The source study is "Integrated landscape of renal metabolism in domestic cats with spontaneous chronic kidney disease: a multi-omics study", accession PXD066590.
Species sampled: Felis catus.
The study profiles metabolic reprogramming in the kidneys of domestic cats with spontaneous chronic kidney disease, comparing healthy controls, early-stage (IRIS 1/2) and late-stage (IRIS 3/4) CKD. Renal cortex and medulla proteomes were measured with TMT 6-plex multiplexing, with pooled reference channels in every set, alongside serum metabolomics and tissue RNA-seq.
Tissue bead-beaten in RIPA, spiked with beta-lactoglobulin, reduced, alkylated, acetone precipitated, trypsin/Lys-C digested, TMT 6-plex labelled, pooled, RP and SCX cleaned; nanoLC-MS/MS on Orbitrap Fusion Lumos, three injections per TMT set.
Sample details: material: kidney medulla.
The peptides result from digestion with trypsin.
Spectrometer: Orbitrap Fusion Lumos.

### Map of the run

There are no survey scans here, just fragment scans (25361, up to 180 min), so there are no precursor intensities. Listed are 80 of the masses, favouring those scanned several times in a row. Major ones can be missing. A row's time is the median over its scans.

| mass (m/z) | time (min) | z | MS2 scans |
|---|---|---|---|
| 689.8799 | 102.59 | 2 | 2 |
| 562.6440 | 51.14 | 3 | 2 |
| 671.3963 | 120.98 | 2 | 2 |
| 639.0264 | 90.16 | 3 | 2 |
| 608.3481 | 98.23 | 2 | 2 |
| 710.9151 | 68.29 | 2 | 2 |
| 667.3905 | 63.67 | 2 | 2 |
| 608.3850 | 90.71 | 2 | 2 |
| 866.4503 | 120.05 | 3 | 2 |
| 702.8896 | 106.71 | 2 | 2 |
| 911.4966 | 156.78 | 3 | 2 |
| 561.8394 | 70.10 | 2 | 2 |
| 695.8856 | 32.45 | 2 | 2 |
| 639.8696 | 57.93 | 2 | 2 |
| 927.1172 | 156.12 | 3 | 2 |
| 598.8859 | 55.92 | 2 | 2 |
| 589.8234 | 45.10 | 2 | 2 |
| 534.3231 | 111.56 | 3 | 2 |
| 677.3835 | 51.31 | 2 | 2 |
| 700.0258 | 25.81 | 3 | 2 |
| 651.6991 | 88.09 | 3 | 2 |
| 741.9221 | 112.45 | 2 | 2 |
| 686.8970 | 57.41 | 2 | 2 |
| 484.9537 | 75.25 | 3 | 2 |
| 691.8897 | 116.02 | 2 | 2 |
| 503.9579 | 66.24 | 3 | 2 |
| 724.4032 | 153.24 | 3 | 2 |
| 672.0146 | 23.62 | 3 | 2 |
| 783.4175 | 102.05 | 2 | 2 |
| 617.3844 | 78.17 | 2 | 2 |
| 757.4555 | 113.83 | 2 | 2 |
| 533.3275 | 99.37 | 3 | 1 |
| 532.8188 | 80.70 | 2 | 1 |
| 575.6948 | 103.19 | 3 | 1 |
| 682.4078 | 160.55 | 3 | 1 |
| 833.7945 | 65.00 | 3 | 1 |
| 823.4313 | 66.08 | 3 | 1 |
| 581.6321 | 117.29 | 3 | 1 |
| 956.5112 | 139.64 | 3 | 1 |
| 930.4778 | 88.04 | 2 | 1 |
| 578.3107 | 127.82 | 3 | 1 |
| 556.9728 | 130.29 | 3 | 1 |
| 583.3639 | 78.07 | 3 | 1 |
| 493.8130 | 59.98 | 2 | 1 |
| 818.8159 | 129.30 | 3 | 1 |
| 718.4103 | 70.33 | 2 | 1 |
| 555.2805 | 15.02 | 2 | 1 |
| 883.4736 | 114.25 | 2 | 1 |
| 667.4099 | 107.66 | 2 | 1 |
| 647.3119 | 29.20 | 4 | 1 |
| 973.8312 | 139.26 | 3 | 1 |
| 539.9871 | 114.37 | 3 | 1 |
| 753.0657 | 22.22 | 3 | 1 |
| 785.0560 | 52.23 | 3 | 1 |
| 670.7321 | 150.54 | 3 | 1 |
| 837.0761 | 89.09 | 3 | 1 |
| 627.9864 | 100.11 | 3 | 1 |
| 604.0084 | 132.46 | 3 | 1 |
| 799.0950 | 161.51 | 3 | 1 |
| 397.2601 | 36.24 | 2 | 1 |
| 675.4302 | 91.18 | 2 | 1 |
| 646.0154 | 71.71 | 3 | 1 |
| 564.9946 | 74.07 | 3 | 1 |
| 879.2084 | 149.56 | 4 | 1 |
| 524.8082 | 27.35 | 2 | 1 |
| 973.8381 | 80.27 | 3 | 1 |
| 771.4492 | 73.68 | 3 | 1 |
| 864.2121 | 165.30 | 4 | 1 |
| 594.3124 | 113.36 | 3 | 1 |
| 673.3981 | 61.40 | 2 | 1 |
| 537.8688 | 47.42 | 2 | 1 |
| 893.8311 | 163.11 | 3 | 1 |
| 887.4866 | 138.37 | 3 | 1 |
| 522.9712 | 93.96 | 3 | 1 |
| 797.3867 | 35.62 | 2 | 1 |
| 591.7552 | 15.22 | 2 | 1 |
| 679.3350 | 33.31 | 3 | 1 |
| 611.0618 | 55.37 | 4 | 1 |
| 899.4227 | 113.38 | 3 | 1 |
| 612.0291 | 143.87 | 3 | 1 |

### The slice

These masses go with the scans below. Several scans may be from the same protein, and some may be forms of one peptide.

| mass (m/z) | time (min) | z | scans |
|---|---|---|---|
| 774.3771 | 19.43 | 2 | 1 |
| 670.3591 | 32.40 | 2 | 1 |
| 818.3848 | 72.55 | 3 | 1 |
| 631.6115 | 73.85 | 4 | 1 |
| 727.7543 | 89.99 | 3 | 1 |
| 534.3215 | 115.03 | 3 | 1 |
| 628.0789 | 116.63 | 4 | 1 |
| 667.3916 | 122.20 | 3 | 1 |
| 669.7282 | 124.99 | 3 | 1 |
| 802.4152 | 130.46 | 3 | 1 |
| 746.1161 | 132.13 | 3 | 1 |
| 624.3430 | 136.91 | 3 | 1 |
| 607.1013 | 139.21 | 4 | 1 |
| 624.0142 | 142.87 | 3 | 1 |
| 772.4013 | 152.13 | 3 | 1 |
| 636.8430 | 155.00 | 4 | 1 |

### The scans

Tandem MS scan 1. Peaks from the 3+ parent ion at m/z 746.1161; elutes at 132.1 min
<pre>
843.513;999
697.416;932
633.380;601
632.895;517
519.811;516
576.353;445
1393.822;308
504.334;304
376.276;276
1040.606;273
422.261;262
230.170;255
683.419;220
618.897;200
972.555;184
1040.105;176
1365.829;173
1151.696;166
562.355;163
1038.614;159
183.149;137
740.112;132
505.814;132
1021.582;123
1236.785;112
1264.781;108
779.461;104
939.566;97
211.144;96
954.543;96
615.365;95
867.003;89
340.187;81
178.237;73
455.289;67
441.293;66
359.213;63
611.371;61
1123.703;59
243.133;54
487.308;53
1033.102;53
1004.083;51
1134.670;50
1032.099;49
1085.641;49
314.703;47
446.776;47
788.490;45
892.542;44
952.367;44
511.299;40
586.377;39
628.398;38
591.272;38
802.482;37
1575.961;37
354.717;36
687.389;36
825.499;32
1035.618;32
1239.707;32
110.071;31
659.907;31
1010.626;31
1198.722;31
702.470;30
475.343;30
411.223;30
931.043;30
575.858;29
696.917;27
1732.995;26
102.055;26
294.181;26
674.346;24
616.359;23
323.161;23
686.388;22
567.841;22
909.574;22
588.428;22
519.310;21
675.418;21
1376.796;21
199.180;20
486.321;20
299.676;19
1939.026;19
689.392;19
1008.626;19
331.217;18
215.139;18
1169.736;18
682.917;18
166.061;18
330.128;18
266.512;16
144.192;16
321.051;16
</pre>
Proposed sequence: [TMT6plex]-EIRPALELLEPIEQK[TMT6plex]
Confidence: firm, 99%
Peak identities:
376.28  y(1) +K[TMT6plex]
504.33  y(2) +Q
633.38  y(3) +E
843.51  y(5) +PI
422.26  y(5)++
972.56  y(6) +E
1085.64  y(7) +L
1198.72  y(8) +L
939.57  y(14)++
359.21  b(1) +[TMT6plex]-E
628.40  b(3) +IR
314.70  b(3)++
909.57  b(6) +PAL
455.29  b(6)++
1038.61  b(7) +E
519.81  b(7)++
1151.70  b(8) +L
576.35  b(8)++
1264.78  b(9) +L
632.90  b(9)++
1393.82  b(10) +E
697.42  b(10)++
802.48  b(12)++ +PI
1733.00  b(13) +E
867.00  b(13)++
931.04  b(14)++ +Q
486.32  y(2)-H2O
487.31  y(2)-NH3
615.37  y(3)-H2O
825.50  y(5)-H2O
954.54  y(6)-H2O
611.37  b(3)-NH3
354.72  b(4)-NH3++
779.46  b(5)-NH3
892.54  b(6)-NH3
446.78  b(6)-NH3++
1021.58  b(7)-NH3
511.30  b(7)-NH3++
1134.67  b(8)-NH3
567.84  b(8)-NH3++
1376.80  b(10)-NH3
331.22  a(1)
1010.63  a(7)
1123.70  a(8)
1236.79  a(9)
1365.83  a(10)
740.11  precursor-H2O+++
183.15  internal PI-CO
211.14  internal PI
215.14  internal LE-CO
243.13  internal LE
340.19  internal LEP
411.22  internal PALE
102.06  immonium E
230.17  tag ion

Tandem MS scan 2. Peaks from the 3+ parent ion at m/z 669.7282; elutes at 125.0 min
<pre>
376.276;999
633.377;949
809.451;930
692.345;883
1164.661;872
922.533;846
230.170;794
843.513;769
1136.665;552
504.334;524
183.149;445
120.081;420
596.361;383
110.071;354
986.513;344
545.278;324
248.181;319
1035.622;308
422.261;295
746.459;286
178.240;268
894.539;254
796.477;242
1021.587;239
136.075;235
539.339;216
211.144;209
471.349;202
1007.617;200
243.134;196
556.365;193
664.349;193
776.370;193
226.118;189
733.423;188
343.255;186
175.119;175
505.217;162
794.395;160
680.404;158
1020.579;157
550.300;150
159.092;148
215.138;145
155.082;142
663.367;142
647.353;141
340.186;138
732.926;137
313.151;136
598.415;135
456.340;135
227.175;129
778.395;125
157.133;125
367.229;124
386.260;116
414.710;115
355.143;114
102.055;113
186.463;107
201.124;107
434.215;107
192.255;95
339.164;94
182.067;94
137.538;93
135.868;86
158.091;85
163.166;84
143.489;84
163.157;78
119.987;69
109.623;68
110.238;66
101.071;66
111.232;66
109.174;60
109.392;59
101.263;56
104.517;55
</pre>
Relative to scan 1, this peptide measures about 229.16 Da lighter. Shared peaks include scan 1's y(1), y(2), y(3), y(5) and y(5)++. Moved by the same mass: scan 1's b(6) to 680.40, b(7) to 809.45, b(8) to 922.53, b(9) to 1035.62, b(10) to 1164.66.
Proposed sequence: EIRPALELLEPIEQK[TMT6plex]
Confidence: firm, 98%
Peak identities:
376.28  y(1) +K[TMT6plex]
504.33  y(2) +Q
633.38  y(3) +E
746.46  y(4) +I
843.51  y(5) +P
422.26  y(5)++
243.13  b(2) +EI
680.40  b(6)
809.45  b(7) +E
922.53  b(8) +L
1035.62  b(9) +L
1164.66  b(10) +E
550.30  b(5)-NH3
102.06  a(1)
215.14  a(2)
894.54  a(8)
1007.62  a(9)
1136.67  a(10)
340.19  internal LEP
101.07  immonium Q
230.17  tag ion

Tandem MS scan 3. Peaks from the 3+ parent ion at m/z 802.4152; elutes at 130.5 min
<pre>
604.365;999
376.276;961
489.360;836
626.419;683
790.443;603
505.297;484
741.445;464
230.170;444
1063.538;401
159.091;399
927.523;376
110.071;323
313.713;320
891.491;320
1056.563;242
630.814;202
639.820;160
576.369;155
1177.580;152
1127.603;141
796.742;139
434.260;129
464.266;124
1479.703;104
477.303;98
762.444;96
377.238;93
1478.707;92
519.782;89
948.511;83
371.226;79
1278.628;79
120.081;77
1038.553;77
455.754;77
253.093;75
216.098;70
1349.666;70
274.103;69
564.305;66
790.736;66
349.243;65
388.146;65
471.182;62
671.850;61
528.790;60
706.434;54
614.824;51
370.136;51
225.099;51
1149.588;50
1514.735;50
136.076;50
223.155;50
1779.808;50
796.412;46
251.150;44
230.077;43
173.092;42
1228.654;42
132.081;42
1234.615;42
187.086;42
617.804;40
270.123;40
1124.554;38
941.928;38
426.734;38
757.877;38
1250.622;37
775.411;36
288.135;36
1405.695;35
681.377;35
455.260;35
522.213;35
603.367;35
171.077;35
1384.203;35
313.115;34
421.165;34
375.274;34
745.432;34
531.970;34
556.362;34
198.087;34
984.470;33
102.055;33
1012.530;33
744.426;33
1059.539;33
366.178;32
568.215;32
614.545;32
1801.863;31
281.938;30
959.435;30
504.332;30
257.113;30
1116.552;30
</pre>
Proposed sequence: [TMT6plex]-FGAVWTGDNTAEWDHLK[TMT6plex]
Confidence: firm, 99%
Peak identities:
376.28  y(1) +K[TMT6plex]
489.36  y(2) +L
626.42  y(3) +H
313.71  y(3)++
741.45  y(4) +D
371.23  y(4)++
927.52  y(5) +W
464.27  y(5)++
1056.56  y(6) +E
528.79  y(6)++
1127.60  y(7) +A
564.31  y(7)++
1228.65  y(8) +T
614.82  y(8)++
671.85  y(9)++ +N
1514.74  y(11) +GD
757.88  y(11)++
1801.86  y(13) +WT
377.24  b(1) +[TMT6plex]-F
434.26  b(2) +G
505.30  b(3) +A
604.37  b(4) +V
790.44  b(5) +W
891.49  b(6) +T
948.51  b(7) +G
1063.54  b(8) +D
1177.58  b(9) +N
1278.63  b(10) +T
1349.67  b(11) +A
1478.71  b(12) +E
1779.81  b(14) +WD
455.26  y(5)-H2O++
455.75  y(5)-NH3++
1038.55  y(6)-H2O
519.78  y(6)-H2O++
349.24  a(1)
477.30  a(3)
576.37  a(4)
762.44  a(5)
1149.59  a(9)
796.41  precursor-H2O+++
796.74  precursor-NH3+++
173.09  internal TA
198.09  internal NT-H2O
216.10  internal NT
223.16  internal HL-CO
225.10  internal DH-CO
230.08  internal DN
251.15  internal HL
253.09  internal DH
270.12  internal WT-H2O
274.10  internal TGD
288.14  internal WT
366.18  internal DHL
388.15  internal TGDN
568.22  internal EWDH
102.06  immonium E
110.07  immonium H
120.08  immonium F
159.09  immonium W
230.17  tag ion
1479.70  b(12) 13C

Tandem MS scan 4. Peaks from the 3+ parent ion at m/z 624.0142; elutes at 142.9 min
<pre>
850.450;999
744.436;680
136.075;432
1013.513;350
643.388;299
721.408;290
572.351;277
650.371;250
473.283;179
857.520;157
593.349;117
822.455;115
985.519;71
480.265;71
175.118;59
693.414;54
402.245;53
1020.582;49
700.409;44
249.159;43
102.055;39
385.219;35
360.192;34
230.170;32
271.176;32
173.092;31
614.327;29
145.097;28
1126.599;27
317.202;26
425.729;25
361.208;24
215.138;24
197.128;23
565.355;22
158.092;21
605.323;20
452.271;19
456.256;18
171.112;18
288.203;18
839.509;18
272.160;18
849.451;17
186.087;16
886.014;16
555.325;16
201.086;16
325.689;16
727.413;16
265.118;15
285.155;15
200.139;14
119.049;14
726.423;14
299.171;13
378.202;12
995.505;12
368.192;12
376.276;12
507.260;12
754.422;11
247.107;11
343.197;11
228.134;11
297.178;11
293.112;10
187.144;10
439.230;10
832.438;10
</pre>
Proposed sequence: [TMT6plex]-SYLGAEYITAVANLR
Confidence: firm, 99%
Peak identities:
175.12  y(1) +R
288.20  y(2) +L
402.25  y(3) +N
473.28  y(4) +A
572.35  y(5) +V
643.39  y(6) +A
744.44  y(7) +T
857.52  y(8) +I
1020.58  y(9) +Y
317.20  b(1) +[TMT6plex]-S
480.27  b(2) +Y
593.35  b(3) +L
650.37  b(4) +G
721.41  b(5) +A
850.45  b(6) +E
1013.51  b(7) +Y
1126.60  b(8) +I
158.09  y(1)-NH3
271.18  y(2)-NH3
385.22  y(3)-NH3
456.26  y(4)-NH3
555.33  y(5)-NH3
726.42  y(7)-H2O
727.41  y(7)-NH3
839.51  y(8)-H2O
832.44  b(6)-H2O
995.51  b(7)-H2O
452.27  a(2)
565.36  a(3)
693.41  a(5)
822.46  a(6)
985.52  a(7)
145.10  internal TA-CO
171.11  internal LG
173.09  internal TA
186.09  internal AN
187.14  internal IT-CO
197.13  internal IT-H2O
200.14  internal NL-CO
201.09  internal AE
215.14  internal IT
228.13  internal NL
265.12  internal EY-CO
272.16  internal TAV
285.16  internal VAN
293.11  internal EY
299.17  internal ANL
343.20  internal TAVA
360.19  internal YIT-H2O
378.20  internal YIT
102.06  immonium E
136.08  immonium Y
230.17  tag ion

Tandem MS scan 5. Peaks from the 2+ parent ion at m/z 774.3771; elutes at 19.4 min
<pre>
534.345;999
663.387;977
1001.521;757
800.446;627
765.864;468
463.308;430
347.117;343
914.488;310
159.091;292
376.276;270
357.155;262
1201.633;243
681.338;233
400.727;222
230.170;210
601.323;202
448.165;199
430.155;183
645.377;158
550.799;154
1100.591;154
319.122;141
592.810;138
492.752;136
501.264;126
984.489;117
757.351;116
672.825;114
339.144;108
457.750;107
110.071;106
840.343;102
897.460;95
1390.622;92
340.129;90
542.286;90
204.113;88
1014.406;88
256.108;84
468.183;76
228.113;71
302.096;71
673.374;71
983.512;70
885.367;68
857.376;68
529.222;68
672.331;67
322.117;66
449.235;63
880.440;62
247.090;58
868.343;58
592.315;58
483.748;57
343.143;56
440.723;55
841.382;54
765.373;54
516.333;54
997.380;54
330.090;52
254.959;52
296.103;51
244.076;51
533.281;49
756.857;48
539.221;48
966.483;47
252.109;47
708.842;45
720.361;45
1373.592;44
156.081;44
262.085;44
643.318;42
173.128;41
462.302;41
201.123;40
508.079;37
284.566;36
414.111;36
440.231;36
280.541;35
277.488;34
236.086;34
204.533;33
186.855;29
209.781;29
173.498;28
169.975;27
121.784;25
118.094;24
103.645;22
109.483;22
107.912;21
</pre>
Proposed sequence: WC[Carbamidomethyl]TVSNHEASK[TMT6plex]
Confidence: firm, 99%
Peak identities:
376.28  y(1) +K[TMT6plex]
463.31  y(2) +S
534.35  y(3) +A
663.39  y(4) +E
800.45  y(5) +H
400.73  y(5)++
914.49  y(6) +N
457.75  y(6)++
1001.52  y(7) +S
501.26  y(7)++
1100.59  y(8) +V
550.80  y(8)++
1201.63  y(9) +T
601.32  y(9)++
681.34  y(10)++ +C[Carbamidomethyl]
347.12  b(2) +WC[Carbamidomethyl]
448.17  b(3) +T
885.37  b(7)
1014.41  b(8) +E
516.33  y(3)-H2O
645.38  y(4)-H2O
897.46  y(6)-NH3
449.24  y(6)-NH3++
983.51  y(7)-H2O
984.49  y(7)-NH3
492.75  y(7)-NH3++
542.29  y(8)-NH3++
592.32  y(9)-H2O++
592.81  y(9)-NH3++
672.33  y(10)-H2O++
672.83  y(10)-NH3++
430.16  b(3)-H2O
529.22  b(4)-H2O
868.34  b(7)-NH3
997.38  b(8)-NH3
319.12  a(2)
857.38  a(7)
765.37  precursor-H2O++
765.86  precursor-NH3++
173.13  internal TV-CO
201.12  internal TV
244.08  internal C[Carbamidomethyl]T-H2O
252.11  internal NH
262.09  internal C[Carbamidomethyl]T
339.14  internal SNH
468.18  internal SNHE
110.07  immonium H
159.09  immonium W
230.17  tag ion

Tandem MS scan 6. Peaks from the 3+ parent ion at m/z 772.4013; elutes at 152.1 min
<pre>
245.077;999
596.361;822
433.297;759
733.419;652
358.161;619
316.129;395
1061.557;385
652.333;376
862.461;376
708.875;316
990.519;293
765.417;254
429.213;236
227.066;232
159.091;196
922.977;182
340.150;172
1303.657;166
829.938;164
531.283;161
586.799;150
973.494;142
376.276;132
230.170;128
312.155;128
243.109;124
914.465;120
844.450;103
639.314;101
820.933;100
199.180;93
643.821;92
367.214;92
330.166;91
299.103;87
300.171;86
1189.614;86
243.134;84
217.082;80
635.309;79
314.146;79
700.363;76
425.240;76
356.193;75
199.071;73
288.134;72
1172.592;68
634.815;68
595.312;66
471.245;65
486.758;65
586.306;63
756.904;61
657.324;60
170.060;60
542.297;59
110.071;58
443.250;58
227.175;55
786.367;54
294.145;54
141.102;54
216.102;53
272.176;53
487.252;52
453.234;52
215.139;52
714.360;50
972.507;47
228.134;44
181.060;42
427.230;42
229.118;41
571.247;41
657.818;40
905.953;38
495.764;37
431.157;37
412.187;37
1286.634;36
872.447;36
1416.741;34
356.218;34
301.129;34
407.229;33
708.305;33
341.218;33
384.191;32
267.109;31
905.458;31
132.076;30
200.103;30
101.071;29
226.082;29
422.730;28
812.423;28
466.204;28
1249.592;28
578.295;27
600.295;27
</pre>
Proposed sequence: EDLIWELLNQAQEHYGK[TMT6plex]
Confidence: firm, 99%
Peak identities:
376.28  y(1) +K[TMT6plex]
433.30  y(2) +G
596.36  y(3) +Y
733.42  y(4) +H
367.21  y(4)++
862.46  y(5) +E
990.52  y(6) +Q
495.76  y(6)++
1061.56  y(7) +A
531.28  y(7)++
1189.61  y(8) +Q
595.31  y(8)++
1303.66  y(9) +N
652.33  y(9)++
1416.74  y(10) +L
708.88  y(10)++
765.42  y(11)++ +L
829.94  y(12)++ +E
922.98  y(13)++ +W
245.08  b(2) +ED
358.16  b(3) +L
471.25  b(4) +I
657.32  b(5) +W
786.37  b(6) +E
844.45  y(5)-H2O
422.73  y(5)-H2O++
972.51  y(6)-H2O
973.49  y(6)-NH3
486.76  y(6)-H2O++
487.25  y(6)-NH3++
1172.59  y(8)-NH3
586.31  y(8)-H2O++
586.80  y(8)-NH3++
1286.63  y(9)-NH3
643.82  y(9)-NH3++
700.36  y(10)-NH3++
756.90  y(11)-NH3++
820.93  y(12)-H2O++
914.47  y(13)-NH3++
227.07  b(2)-H2O
340.15  b(3)-H2O
453.23  b(4)-H2O
639.31  b(5)-H2O
217.08  a(2)
330.17  a(3)
443.25  a(4)
199.18  internal LI-CO
200.10  internal QA
215.14  internal EL-CO
227.18  internal LI
228.13  internal LN
229.12  internal DL
243.11  internal NQ
243.13  internal EL
267.11  internal EH
272.18  internal IW-CO
288.13  internal WE-CO
300.17  internal IW
301.13  internal HY
314.15  internal NQA
316.13  internal WE
341.22  internal LLN
356.19  internal LNQ
356.22  internal ELL
427.23  internal LNQA
429.21  internal IWE
466.20  internal AQEH
542.30  internal LIWE
101.07  immonium Q
110.07  immonium H
159.09  immonium W
230.17  tag ion

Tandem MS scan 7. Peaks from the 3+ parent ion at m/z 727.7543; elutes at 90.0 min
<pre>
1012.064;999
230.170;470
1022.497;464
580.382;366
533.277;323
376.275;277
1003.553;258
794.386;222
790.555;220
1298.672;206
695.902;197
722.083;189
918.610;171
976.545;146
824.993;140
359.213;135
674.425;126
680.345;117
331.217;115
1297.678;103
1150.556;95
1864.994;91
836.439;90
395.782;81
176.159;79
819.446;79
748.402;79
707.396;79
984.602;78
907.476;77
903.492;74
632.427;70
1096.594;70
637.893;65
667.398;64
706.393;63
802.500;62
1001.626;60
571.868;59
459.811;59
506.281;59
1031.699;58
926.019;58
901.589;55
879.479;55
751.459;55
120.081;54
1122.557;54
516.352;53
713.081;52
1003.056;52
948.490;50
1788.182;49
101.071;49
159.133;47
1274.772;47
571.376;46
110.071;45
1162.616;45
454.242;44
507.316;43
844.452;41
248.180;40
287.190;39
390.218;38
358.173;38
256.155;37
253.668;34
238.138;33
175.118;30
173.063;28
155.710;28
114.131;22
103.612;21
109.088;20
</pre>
Proposed sequence: [TMT6plex]-TSDFNLDQLQGK[TMT6plex]K[TMT6plex]
Confidence: firm, 99%
Peak identities:
376.28  y(1) +K[TMT6plex]
790.56  y(3) +GK[TMT6plex]
395.78  y(3)++
918.61  y(4) +Q
459.81  y(4)++
1031.70  y(5) +L
516.35  y(5)++
580.38  y(6)++ +Q
1274.77  y(7) +D
637.89  y(7)++
751.46  y(9)++ +NL
824.99  y(10)++ +F
926.02  y(12)++ +SD
331.22  b(1) +[TMT6plex]-T
533.28  b(3) +SD
680.35  b(4) +F
794.39  b(5) +N
907.48  b(6) +L
1022.50  b(7) +D
1150.56  b(8) +Q
903.49  b(12)++
901.59  y(4)-NH3
571.87  y(6)-NH3++
879.48  a(6)
1122.56  a(8)
722.08  precursor-NH3+++
101.07  immonium Q
120.08  immonium F
230.17  tag ion

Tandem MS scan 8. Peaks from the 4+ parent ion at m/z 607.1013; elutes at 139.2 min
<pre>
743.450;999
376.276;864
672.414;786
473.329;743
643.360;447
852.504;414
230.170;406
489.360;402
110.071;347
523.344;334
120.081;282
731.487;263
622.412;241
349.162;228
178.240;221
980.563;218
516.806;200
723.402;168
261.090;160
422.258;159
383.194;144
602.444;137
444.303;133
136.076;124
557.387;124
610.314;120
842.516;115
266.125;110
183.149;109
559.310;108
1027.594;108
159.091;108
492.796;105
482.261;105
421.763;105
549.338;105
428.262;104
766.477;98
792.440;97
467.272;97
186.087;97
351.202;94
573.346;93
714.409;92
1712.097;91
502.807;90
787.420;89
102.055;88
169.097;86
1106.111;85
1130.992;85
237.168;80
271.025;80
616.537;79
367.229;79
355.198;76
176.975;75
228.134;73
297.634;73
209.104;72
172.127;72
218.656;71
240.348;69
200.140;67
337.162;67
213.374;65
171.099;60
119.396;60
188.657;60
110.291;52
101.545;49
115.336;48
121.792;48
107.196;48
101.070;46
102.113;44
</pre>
Proposed sequence: [TMT6plex]-TLLDAVANLPAHQTEVFK[TMT6plex]
Confidence: firm, 99%
Peak identities:
376.28  y(1) +K[TMT6plex]
523.34  y(2) +F
622.41  y(3) +V
852.50  y(5) +TE
980.56  y(6) +Q
559.31  y(7)++ +H
643.36  y(9)++ +PA
792.44  y(12)++ +ANL
444.30  b(2) +[TMT6plex]-TL
557.39  b(3) +L
672.41  b(4) +D
743.45  b(5) +A
842.52  b(6) +V
1027.59  b(8) +AN
367.23  y(4)-H2O++
714.41  b(12)-H2O++
169.10  internal PA
186.09  internal AN
200.14  internal NL-CO
209.10  internal AH
228.13  internal NL
266.13  internal HQ
337.16  internal AHQ
101.07  immonium Q
102.06  immonium E
110.07  immonium H
120.08  immonium F
230.17  tag ion

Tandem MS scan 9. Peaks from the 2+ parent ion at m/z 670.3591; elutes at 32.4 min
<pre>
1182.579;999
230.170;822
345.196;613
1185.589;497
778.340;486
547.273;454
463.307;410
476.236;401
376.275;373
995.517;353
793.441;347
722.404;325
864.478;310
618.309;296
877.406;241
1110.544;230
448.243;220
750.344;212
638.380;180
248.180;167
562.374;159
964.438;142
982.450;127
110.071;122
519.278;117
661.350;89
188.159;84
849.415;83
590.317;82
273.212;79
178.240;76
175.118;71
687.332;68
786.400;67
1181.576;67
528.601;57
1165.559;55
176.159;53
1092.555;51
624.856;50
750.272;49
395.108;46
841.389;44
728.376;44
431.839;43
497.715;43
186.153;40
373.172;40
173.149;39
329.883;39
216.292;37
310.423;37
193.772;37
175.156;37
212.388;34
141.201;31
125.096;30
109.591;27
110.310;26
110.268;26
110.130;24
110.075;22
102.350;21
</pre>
Proposed sequence: [TMT6plex]-DMAAC[Carbamidomethyl]VSK[TMT6plex]
Confidence: firm, 99%
Peak identities:
376.28  y(1) +K[TMT6plex]
463.31  y(2) +S
562.37  y(3) +V
722.40  y(4) +C[Carbamidomethyl]
793.44  y(5) +A
864.48  y(6) +A
995.52  y(7) +M
345.20  b(1) +[TMT6plex]-D
476.24  b(2) +M
547.27  b(3) +A
618.31  b(4) +A
778.34  b(5) +C[Carbamidomethyl]
877.41  b(6) +V
964.44  b(7) +S
448.24  a(2)
519.28  a(3)
590.32  a(4)
750.34  a(5)
849.42  a(6)
661.35  precursor-H2O++
230.17  tag ion

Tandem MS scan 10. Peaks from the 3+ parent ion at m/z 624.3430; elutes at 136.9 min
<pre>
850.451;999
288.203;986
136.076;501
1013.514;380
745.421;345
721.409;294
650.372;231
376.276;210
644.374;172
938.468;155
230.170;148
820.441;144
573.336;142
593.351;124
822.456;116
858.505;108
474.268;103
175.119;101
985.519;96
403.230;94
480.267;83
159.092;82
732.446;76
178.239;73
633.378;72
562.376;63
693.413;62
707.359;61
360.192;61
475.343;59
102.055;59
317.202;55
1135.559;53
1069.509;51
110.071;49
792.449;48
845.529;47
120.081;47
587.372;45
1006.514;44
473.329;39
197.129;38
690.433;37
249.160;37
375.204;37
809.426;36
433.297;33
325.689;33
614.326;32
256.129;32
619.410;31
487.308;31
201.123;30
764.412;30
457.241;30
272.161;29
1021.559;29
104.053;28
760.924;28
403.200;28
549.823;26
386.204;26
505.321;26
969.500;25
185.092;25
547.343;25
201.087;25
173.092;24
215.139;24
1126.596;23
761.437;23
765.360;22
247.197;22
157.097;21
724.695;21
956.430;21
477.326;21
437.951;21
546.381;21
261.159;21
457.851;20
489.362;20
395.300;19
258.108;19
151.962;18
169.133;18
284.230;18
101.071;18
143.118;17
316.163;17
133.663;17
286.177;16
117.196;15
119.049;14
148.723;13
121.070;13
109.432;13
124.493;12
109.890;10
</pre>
Compared with scan 4, this peptide measures about 0.99 Da heavier. The peaks in common include that scan's b(3), b(4), b(5), b(6), b(7), b(8), y(1) and y(2). Moved by the same mass: scan 4's y(3) to 403.23, y(4) to 474.27, y(5) to 573.34, y(6) to 644.37, y(7) to 745.42.
Proposed sequence: [TMT6plex]-SYLGAEYITAVAN[Deamidated]LR
Confidence: firm, 98%
Peak identities:
175.12  y(1) +R
288.20  y(2) +L
403.23  y(3) +N[Deamidated]
474.27  y(4) +A
573.34  y(5) +V
644.37  y(6) +A
745.42  y(7) +T
858.51  y(8) +I
1021.56  y(9) +Y
317.20  b(1) +[TMT6plex]-S
480.27  b(2) +Y
593.35  b(3) +L
650.37  b(4) +G
721.41  b(5) +A
850.45  b(6) +E
1013.51  b(7) +Y
1126.60  b(8) +I
386.20  y(3)-NH3
457.24  y(4)-NH3
693.41  a(5)
822.46  a(6)
985.52  a(7)
173.09  internal TA
197.13  internal IT-H2O
201.09  internal AE
215.14  internal IT
258.11  internal GAE
272.16  internal TAV
286.18  internal ITA
102.06  immonium E
136.08  immonium Y
230.17  tag ion

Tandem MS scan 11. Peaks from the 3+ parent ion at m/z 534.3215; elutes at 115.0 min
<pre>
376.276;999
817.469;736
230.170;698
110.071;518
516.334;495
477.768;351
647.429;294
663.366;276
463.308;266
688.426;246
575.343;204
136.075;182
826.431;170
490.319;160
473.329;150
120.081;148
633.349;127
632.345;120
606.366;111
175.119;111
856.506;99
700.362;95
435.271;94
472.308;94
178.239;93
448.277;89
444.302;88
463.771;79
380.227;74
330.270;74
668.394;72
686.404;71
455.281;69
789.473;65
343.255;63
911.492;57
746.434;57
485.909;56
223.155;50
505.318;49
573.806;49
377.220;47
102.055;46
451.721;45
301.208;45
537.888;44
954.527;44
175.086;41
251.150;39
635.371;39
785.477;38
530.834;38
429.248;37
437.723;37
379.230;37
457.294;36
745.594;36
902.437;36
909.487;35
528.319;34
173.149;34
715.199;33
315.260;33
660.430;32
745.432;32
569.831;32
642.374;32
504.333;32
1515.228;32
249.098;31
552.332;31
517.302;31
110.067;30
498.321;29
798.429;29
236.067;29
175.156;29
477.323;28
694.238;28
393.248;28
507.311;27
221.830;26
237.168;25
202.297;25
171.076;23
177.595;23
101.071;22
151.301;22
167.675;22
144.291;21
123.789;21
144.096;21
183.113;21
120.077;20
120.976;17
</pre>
Proposed sequence: [TMT6plex]-LTMLEHLASK[TMT6plex]
Confidence: firm, 99%
Peak identities:
376.28  y(1) +K[TMT6plex]
463.31  y(2) +S
647.43  y(4) +LA
343.26  b(1) +[TMT6plex]-L
444.30  b(2) +T
575.34  b(3) +M
688.43  b(4) +L
817.47  b(5) +E
954.53  b(6) +H
477.77  b(6)++
569.83  b(8)++ +LA
223.16  y(2)-H2O++
516.33  y(3)-H2O
315.26  a(1)
660.43  a(4)
789.47  a(5)
528.32  precursor-H2O+++
251.15  internal HL
102.06  immonium E
110.07  immonium H
230.17  tag ion

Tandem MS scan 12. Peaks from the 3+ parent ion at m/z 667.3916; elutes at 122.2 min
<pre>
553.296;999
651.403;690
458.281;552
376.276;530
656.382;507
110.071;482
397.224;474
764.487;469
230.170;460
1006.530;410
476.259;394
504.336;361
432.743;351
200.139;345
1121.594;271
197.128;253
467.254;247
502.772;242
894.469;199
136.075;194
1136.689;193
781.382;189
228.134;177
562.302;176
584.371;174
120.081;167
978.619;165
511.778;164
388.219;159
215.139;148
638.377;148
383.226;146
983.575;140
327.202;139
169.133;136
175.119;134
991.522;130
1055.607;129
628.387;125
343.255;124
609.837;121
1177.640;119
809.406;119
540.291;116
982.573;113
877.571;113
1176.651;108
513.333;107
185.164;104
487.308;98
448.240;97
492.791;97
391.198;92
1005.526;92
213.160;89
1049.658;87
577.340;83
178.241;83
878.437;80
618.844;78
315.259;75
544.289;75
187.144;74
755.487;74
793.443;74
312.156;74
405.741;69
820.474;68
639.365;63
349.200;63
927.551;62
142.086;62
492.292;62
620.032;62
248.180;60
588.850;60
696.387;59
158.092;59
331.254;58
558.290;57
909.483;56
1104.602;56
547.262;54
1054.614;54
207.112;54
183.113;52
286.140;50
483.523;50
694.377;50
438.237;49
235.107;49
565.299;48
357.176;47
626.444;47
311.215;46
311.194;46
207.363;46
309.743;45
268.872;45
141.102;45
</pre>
Proposed sequence: [TMT6plex]-LDPTHASATLLFQK[TMT6plex]
Confidence: firm, 99%
Peak identities:
376.28  y(1) +K[TMT6plex]
504.34  y(2) +Q
651.40  y(3) +F
764.49  y(4) +L
877.57  y(5) +L
978.62  y(6) +T
1049.66  y(7) +A
1136.69  y(8) +S
343.26  b(1) +[TMT6plex]-L
458.28  b(2) +D
656.38  b(4) +PT
793.44  b(5) +H
397.22  b(5)++
432.74  b(6)++ +A
476.26  b(7)++ +S
511.78  b(8)++ +A
562.30  b(9)++ +T
618.84  b(10)++ +L
487.31  y(2)-NH3
638.38  b(4)-H2O
388.22  b(5)-H2O++
467.25  b(7)-H2O++
502.77  b(8)-H2O++
553.30  b(9)-H2O++
609.84  b(10)-H2O++
315.26  a(1)
628.39  a(4)
187.14  internal TL-CO
197.13  internal TL-H2O
215.14  internal TL
110.07  immonium H
120.08  immonium F
230.17  tag ion

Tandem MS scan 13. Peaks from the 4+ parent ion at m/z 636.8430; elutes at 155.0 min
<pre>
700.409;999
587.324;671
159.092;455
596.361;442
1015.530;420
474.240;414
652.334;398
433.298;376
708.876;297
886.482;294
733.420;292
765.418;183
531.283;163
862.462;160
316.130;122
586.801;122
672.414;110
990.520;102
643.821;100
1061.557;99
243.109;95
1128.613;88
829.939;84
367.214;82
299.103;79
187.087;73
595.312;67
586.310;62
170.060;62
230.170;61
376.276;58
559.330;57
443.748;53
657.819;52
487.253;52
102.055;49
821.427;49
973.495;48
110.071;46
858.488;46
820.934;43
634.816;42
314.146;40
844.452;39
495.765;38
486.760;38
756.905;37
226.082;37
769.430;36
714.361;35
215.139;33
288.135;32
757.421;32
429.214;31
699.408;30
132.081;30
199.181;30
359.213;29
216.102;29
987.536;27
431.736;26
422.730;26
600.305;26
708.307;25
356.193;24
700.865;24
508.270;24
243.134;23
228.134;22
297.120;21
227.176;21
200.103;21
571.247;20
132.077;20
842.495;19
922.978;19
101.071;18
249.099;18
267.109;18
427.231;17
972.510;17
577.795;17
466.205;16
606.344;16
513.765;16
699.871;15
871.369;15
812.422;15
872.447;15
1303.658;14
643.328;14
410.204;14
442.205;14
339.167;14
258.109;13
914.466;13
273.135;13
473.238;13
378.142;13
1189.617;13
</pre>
Compared with scan 6, the neutral mass is about 229.16 Da heavier. The peaks in common include scan 6's y(8), y(8)++, y(9), y(9)++, y(10)++, y(11)++, y(12)++ and y(13)++. Shifted by that mass: scan 6's b(2) to 474.24, b(3) to 587.32, b(4) to 700.41, b(5) to 886.48, b(6) to 1015.53.
Proposed sequence: [TMT6plex]-EDLIWELLNQAQEHYGK[TMT6plex]
Confidence: firm, 99%
Peak identities:
376.28  y(1) +K[TMT6plex]
433.30  y(2) +G
596.36  y(3) +Y
733.42  y(4) +H
367.21  y(4)++
862.46  y(5) +E
431.74  y(5)++
990.52  y(6) +Q
495.77  y(6)++
1061.56  y(7) +A
531.28  y(7)++
1189.62  y(8) +Q
595.31  y(8)++
1303.66  y(9) +N
652.33  y(9)++
708.88  y(10)++ +L
765.42  y(11)++ +L
829.94  y(12)++ +E
922.98  y(13)++ +W
359.21  b(1) +[TMT6plex]-E
474.24  b(2) +D
587.32  b(3) +L
700.41  b(4) +I
886.48  b(5) +W
1015.53  b(6) +E
1128.61  b(7) +L
844.45  y(5)-H2O
422.73  y(5)-H2O++
972.51  y(6)-H2O
973.50  y(6)-NH3
486.76  y(6)-H2O++
487.25  y(6)-NH3++
586.31  y(8)-H2O++
586.80  y(8)-NH3++
643.33  y(9)-H2O++
643.82  y(9)-NH3++
699.87  y(10)-H2O++
756.91  y(11)-NH3++
820.93  y(12)-H2O++
821.43  y(12)-NH3++
914.47  y(13)-NH3++
559.33  a(3)
672.41  a(4)
858.49  a(5)
987.54  a(6)
199.18  internal LI-CO
200.10  internal QA
215.14  internal EL-CO
227.18  internal LI
228.13  internal LN
243.11  internal NQ
243.13  internal EL
249.10  internal EH-H2O
258.11  internal QE
267.11  internal EH
288.14  internal WE-CO
314.15  internal NQA
316.13  internal WE
356.19  internal LNQ
427.23  internal LNQA
429.21  internal IWE
442.21  internal NQAQ
466.21  internal AQEH
101.07  immonium Q
102.06  immonium E
110.07  immonium H
159.09  immonium W
230.17  tag ion

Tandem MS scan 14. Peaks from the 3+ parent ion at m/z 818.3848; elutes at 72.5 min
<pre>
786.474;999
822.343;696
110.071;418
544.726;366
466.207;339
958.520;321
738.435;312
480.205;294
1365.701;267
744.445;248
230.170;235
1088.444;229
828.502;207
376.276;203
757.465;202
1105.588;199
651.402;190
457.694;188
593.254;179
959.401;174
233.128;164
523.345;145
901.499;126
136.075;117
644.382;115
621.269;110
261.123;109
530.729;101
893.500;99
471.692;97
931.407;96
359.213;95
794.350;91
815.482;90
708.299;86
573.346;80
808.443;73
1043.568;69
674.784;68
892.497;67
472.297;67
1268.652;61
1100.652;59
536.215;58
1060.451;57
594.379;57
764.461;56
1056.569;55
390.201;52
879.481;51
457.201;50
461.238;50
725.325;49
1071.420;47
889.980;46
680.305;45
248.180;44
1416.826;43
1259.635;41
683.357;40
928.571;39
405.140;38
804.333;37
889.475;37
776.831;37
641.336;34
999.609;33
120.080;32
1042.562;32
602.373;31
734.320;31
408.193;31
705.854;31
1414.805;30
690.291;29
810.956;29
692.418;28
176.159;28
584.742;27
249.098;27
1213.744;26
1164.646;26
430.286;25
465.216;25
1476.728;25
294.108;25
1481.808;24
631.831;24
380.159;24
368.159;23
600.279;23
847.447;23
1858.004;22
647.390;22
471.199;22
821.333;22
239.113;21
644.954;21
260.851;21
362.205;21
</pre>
Proposed sequence: [TMT6plex]-C[Carbamidomethyl]AC[Carbamidomethyl]SNHEPYFGYSGAFK[TMT6plex]
Confidence: firm, 99%
Peak identities:
376.28  y(1) +K[TMT6plex]
523.35  y(2) +F
594.38  y(3) +A
651.40  y(4) +G
738.44  y(5) +S
901.50  y(6) +Y
958.52  y(7) +G
1105.59  y(8) +F
1268.65  y(9) +Y
1365.70  y(10) +P
683.36  y(10)++
390.20  b(1) +[TMT6plex]-C[Carbamidomethyl]
461.24  b(2) +A
621.27  b(3) +C[Carbamidomethyl]
708.30  b(4) +S
822.34  b(5) +N
959.40  b(6) +H
480.21  b(6)++
1088.44  b(7) +E
544.73  b(7)++
593.25  b(8)++ +P
674.78  b(9)++ +Y
776.83  b(11)++ +FG
1476.73  y(11)-H2O
690.29  b(4)-H2O
804.33  b(5)-H2O
471.20  b(6)-H2O++
471.69  b(6)-NH3++
1071.42  b(7)-NH3
536.22  b(7)-NH3++
584.74  b(8)-NH3++
362.21  a(1)
680.31  a(4)
794.35  a(5)
931.41  a(6)
1060.45  a(7)
233.13  internal PY-CO
261.12  internal PY
368.16  internal YFG
408.19  internal PYF
465.22  internal PYFG
110.07  immonium H
120.08  immonium F
136.08  immonium Y
230.17  tag ion
Likely also present: [TMT6plex]-SLYVAEYHSEPVEDEK[TMT6plex]P/3 at m/z 817.42, with b(2) 430.29, y(3) 602.37, b(4) 692.42, b(6) 892.50, y(7) 1042.56

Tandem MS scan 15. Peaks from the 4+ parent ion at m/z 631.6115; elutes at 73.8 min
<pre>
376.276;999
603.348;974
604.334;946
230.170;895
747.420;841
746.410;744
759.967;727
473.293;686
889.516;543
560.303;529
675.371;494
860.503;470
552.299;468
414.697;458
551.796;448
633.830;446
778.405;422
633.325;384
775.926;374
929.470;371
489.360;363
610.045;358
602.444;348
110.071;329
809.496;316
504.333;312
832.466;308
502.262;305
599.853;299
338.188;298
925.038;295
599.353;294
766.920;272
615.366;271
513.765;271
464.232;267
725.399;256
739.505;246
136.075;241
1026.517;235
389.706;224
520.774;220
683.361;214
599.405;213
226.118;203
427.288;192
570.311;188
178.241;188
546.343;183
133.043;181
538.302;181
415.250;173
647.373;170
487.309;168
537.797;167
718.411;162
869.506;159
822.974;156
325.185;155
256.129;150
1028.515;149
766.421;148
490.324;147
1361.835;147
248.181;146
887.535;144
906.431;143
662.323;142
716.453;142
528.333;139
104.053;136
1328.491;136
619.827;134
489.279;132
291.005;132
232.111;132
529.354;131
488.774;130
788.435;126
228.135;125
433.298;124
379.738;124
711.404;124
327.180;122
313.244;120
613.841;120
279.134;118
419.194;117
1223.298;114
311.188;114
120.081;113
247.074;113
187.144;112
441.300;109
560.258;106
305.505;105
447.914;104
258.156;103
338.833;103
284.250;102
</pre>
Proposed sequence: K[TMT6plex]DMAAC[Carbamidomethyl]VSK[TMT6plex]TLLDQQK[TMT6plex]
Confidence: firm, 99%
Peak identities:
376.28  y(1) +K[TMT6plex]
504.33  y(2) +Q
747.42  y(4) +DQ
860.50  y(5) +L
716.45  y(8)++ +K[TMT6plex]TL
759.97  y(9)++ +S
809.50  y(10)++ +V
889.52  y(11)++ +C[Carbamidomethyl]
925.04  y(12)++ +A
473.29  b(2) +K[TMT6plex]D
604.33  b(3) +M
675.37  b(4) +A
338.19  b(4)++
746.41  b(5) +A
906.43  b(6) +C[Carbamidomethyl]
725.40  b(9)++ +VSK[TMT6plex]
775.93  b(10)++ +T
832.47  b(11)++ +L
487.31  y(2)-NH3
615.37  y(3)-NH3
766.92  b(10)-H2O++
647.37  a(4)
718.41  a(5)
528.33  internal SK[TMT6plex]T-H2O
546.34  internal SK[TMT6plex]T
104.05  immonium M
133.04  immonium C(cam)
230.17  tag ion

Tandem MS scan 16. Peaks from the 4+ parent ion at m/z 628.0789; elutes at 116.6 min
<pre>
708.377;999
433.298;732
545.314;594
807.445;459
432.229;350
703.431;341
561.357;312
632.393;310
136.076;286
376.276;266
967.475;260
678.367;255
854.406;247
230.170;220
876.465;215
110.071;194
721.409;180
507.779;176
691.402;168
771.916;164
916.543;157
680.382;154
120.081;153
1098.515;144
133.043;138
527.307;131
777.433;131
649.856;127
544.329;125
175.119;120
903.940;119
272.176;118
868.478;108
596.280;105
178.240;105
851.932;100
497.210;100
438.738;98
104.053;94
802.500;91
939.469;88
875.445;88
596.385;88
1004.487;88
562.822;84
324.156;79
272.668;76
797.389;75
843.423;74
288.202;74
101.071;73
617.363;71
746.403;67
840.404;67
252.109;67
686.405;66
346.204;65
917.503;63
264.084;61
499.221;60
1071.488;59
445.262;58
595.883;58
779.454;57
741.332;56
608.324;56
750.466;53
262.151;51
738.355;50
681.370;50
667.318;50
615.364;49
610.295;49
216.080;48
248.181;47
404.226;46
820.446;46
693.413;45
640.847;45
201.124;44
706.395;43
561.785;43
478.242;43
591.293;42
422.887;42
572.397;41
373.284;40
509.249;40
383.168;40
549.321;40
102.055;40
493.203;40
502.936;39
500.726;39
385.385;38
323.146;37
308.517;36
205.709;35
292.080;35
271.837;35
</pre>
Proposed sequence: [TMT6plex]-SDIYVC[Carbamidomethyl]MISSAHNVAAQGK[TMT6plex]
Confidence: firm, 99%
Peak identities:
376.28  y(1) +K[TMT6plex]
433.30  y(2) +G
561.36  y(3) +Q
632.39  y(4) +A
703.43  y(5) +A
802.50  y(6) +V
916.54  y(7) +N
527.31  y(8)++ +H
562.82  y(9)++ +A
649.86  y(11)++ +SS
706.40  y(12)++ +I
771.92  y(13)++ +M
851.93  y(14)++ +C[Carbamidomethyl]
432.23  b(2) +[TMT6plex]-SD
545.31  b(3) +I
708.38  b(4) +Y
807.45  b(5) +V
967.48  b(6) +C[Carbamidomethyl]
1098.52  b(7) +M
797.39  b(12)++
854.41  b(13)++ +N
903.94  b(14)++ +V
544.33  y(3)-NH3
272.67  y(3)-NH3++
615.36  y(4)-NH3
686.41  y(5)-NH3
640.85  y(11)-H2O++
843.42  y(14)-NH3++
680.38  a(4)
779.45  a(5)
201.12  internal IS
252.11  internal HN
264.08  internal C[Carbamidomethyl]M-CO
292.08  internal C[Carbamidomethyl]M
323.15  internal AHN
383.17  internal SSAH
101.07  immonium Q
104.05  immonium M
110.07  immonium H
133.04  immonium C(cam)
136.08  immonium Y
230.17  tag ion

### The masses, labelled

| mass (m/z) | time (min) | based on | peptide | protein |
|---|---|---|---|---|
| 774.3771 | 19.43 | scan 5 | WC[Carbamidomethyl]TVSNHEASK[TMT6plex] | Serotransferrin (A0ABI7XZV6) |
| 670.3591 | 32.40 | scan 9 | [TMT6plex]-DMAAC[Carbamidomethyl]VSK[TMT6plex] | Serotransferrin (A0ABI7XZV6) |
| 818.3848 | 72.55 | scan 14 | [TMT6plex]-C[Carbamidomethyl]AC[Carbamidomethyl]SNHEPYFGYSGAFK[TMT6plex] | Serotransferrin (A0ABI7XZV6) |
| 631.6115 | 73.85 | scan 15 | K[TMT6plex]DMAAC[Carbamidomethyl]VSK[TMT6plex]TLLDQQK[TMT6plex] | Serotransferrin (A0ABI7XZV6) |
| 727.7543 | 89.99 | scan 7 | [TMT6plex]-TSDFNLDQLQGK[TMT6plex]K[TMT6plex] | Serotransferrin (A0ABI7XZV6) |
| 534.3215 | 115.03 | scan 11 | [TMT6plex]-LTMLEHLASK[TMT6plex] | GANAB |
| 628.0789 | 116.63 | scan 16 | [TMT6plex]-SDIYVC[Carbamidomethyl]MISSAHNVAAQGK[TMT6plex] | GDI2 |
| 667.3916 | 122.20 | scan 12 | [TMT6plex]-LDPTHASATLLFQK[TMT6plex] | XDH |
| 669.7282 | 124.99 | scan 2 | EIRPALELLEPIEQK[TMT6plex] | GDI2 |
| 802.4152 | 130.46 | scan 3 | [TMT6plex]-FGAVWTGDNTAEWDHLK[TMT6plex] | GANAB |
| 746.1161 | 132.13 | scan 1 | [TMT6plex]-EIRPALELLEPIEQK[TMT6plex] | GDI2 |
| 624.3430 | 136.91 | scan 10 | [TMT6plex]-SYLGAEYITAVAN[Deamidated]LR | Serotransferrin (A0ABI7XZV6) |
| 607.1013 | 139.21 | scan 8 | [TMT6plex]-TLLDAVANLPAHQTEVFK[TMT6plex] | XDH |
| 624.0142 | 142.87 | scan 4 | [TMT6plex]-SYLGAEYITAVANLR | Serotransferrin (A0ABI7XZV6) |
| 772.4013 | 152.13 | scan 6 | EDLIWELLNQAQEHYGK[TMT6plex] | Serotransferrin (A0ABI7XZV6) |
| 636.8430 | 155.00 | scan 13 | [TMT6plex]-EDLIWELLNQAQEHYGK[TMT6plex] | Serotransferrin (A0ABI7XZV6) |

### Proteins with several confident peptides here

- Scans 1, 2 and 16: 2 peptides of Rab GDP dissociation inhibitor (GDI2, A0ABI7Y7N5). These scans cover residues 330-348 and 365-379 of its 445 residues.
- Scans 3 and 11: 2 peptides of Glucosidase II alpha subunit (GANAB, A0ABI8ARR4). These scans cover residues 450-459 and 611-627 of its 944 residues.
- Scans 4, 5, 6, 7, 9, 10, 13, 14 and 15: 7 peptides of Serotransferrin (TF, A0ABI7XZV6). These scans cover residues 28-38, 123-135, 201-217, 284-300, 620-635 and 678-692 of its 708 residues.
- Scans 8 and 12: 2 peptides of Xanthine dehydrogenase/oxidase (XDH, Q9MYW6). These scans cover residues 309-326 and 537-550 of its 1331 residues.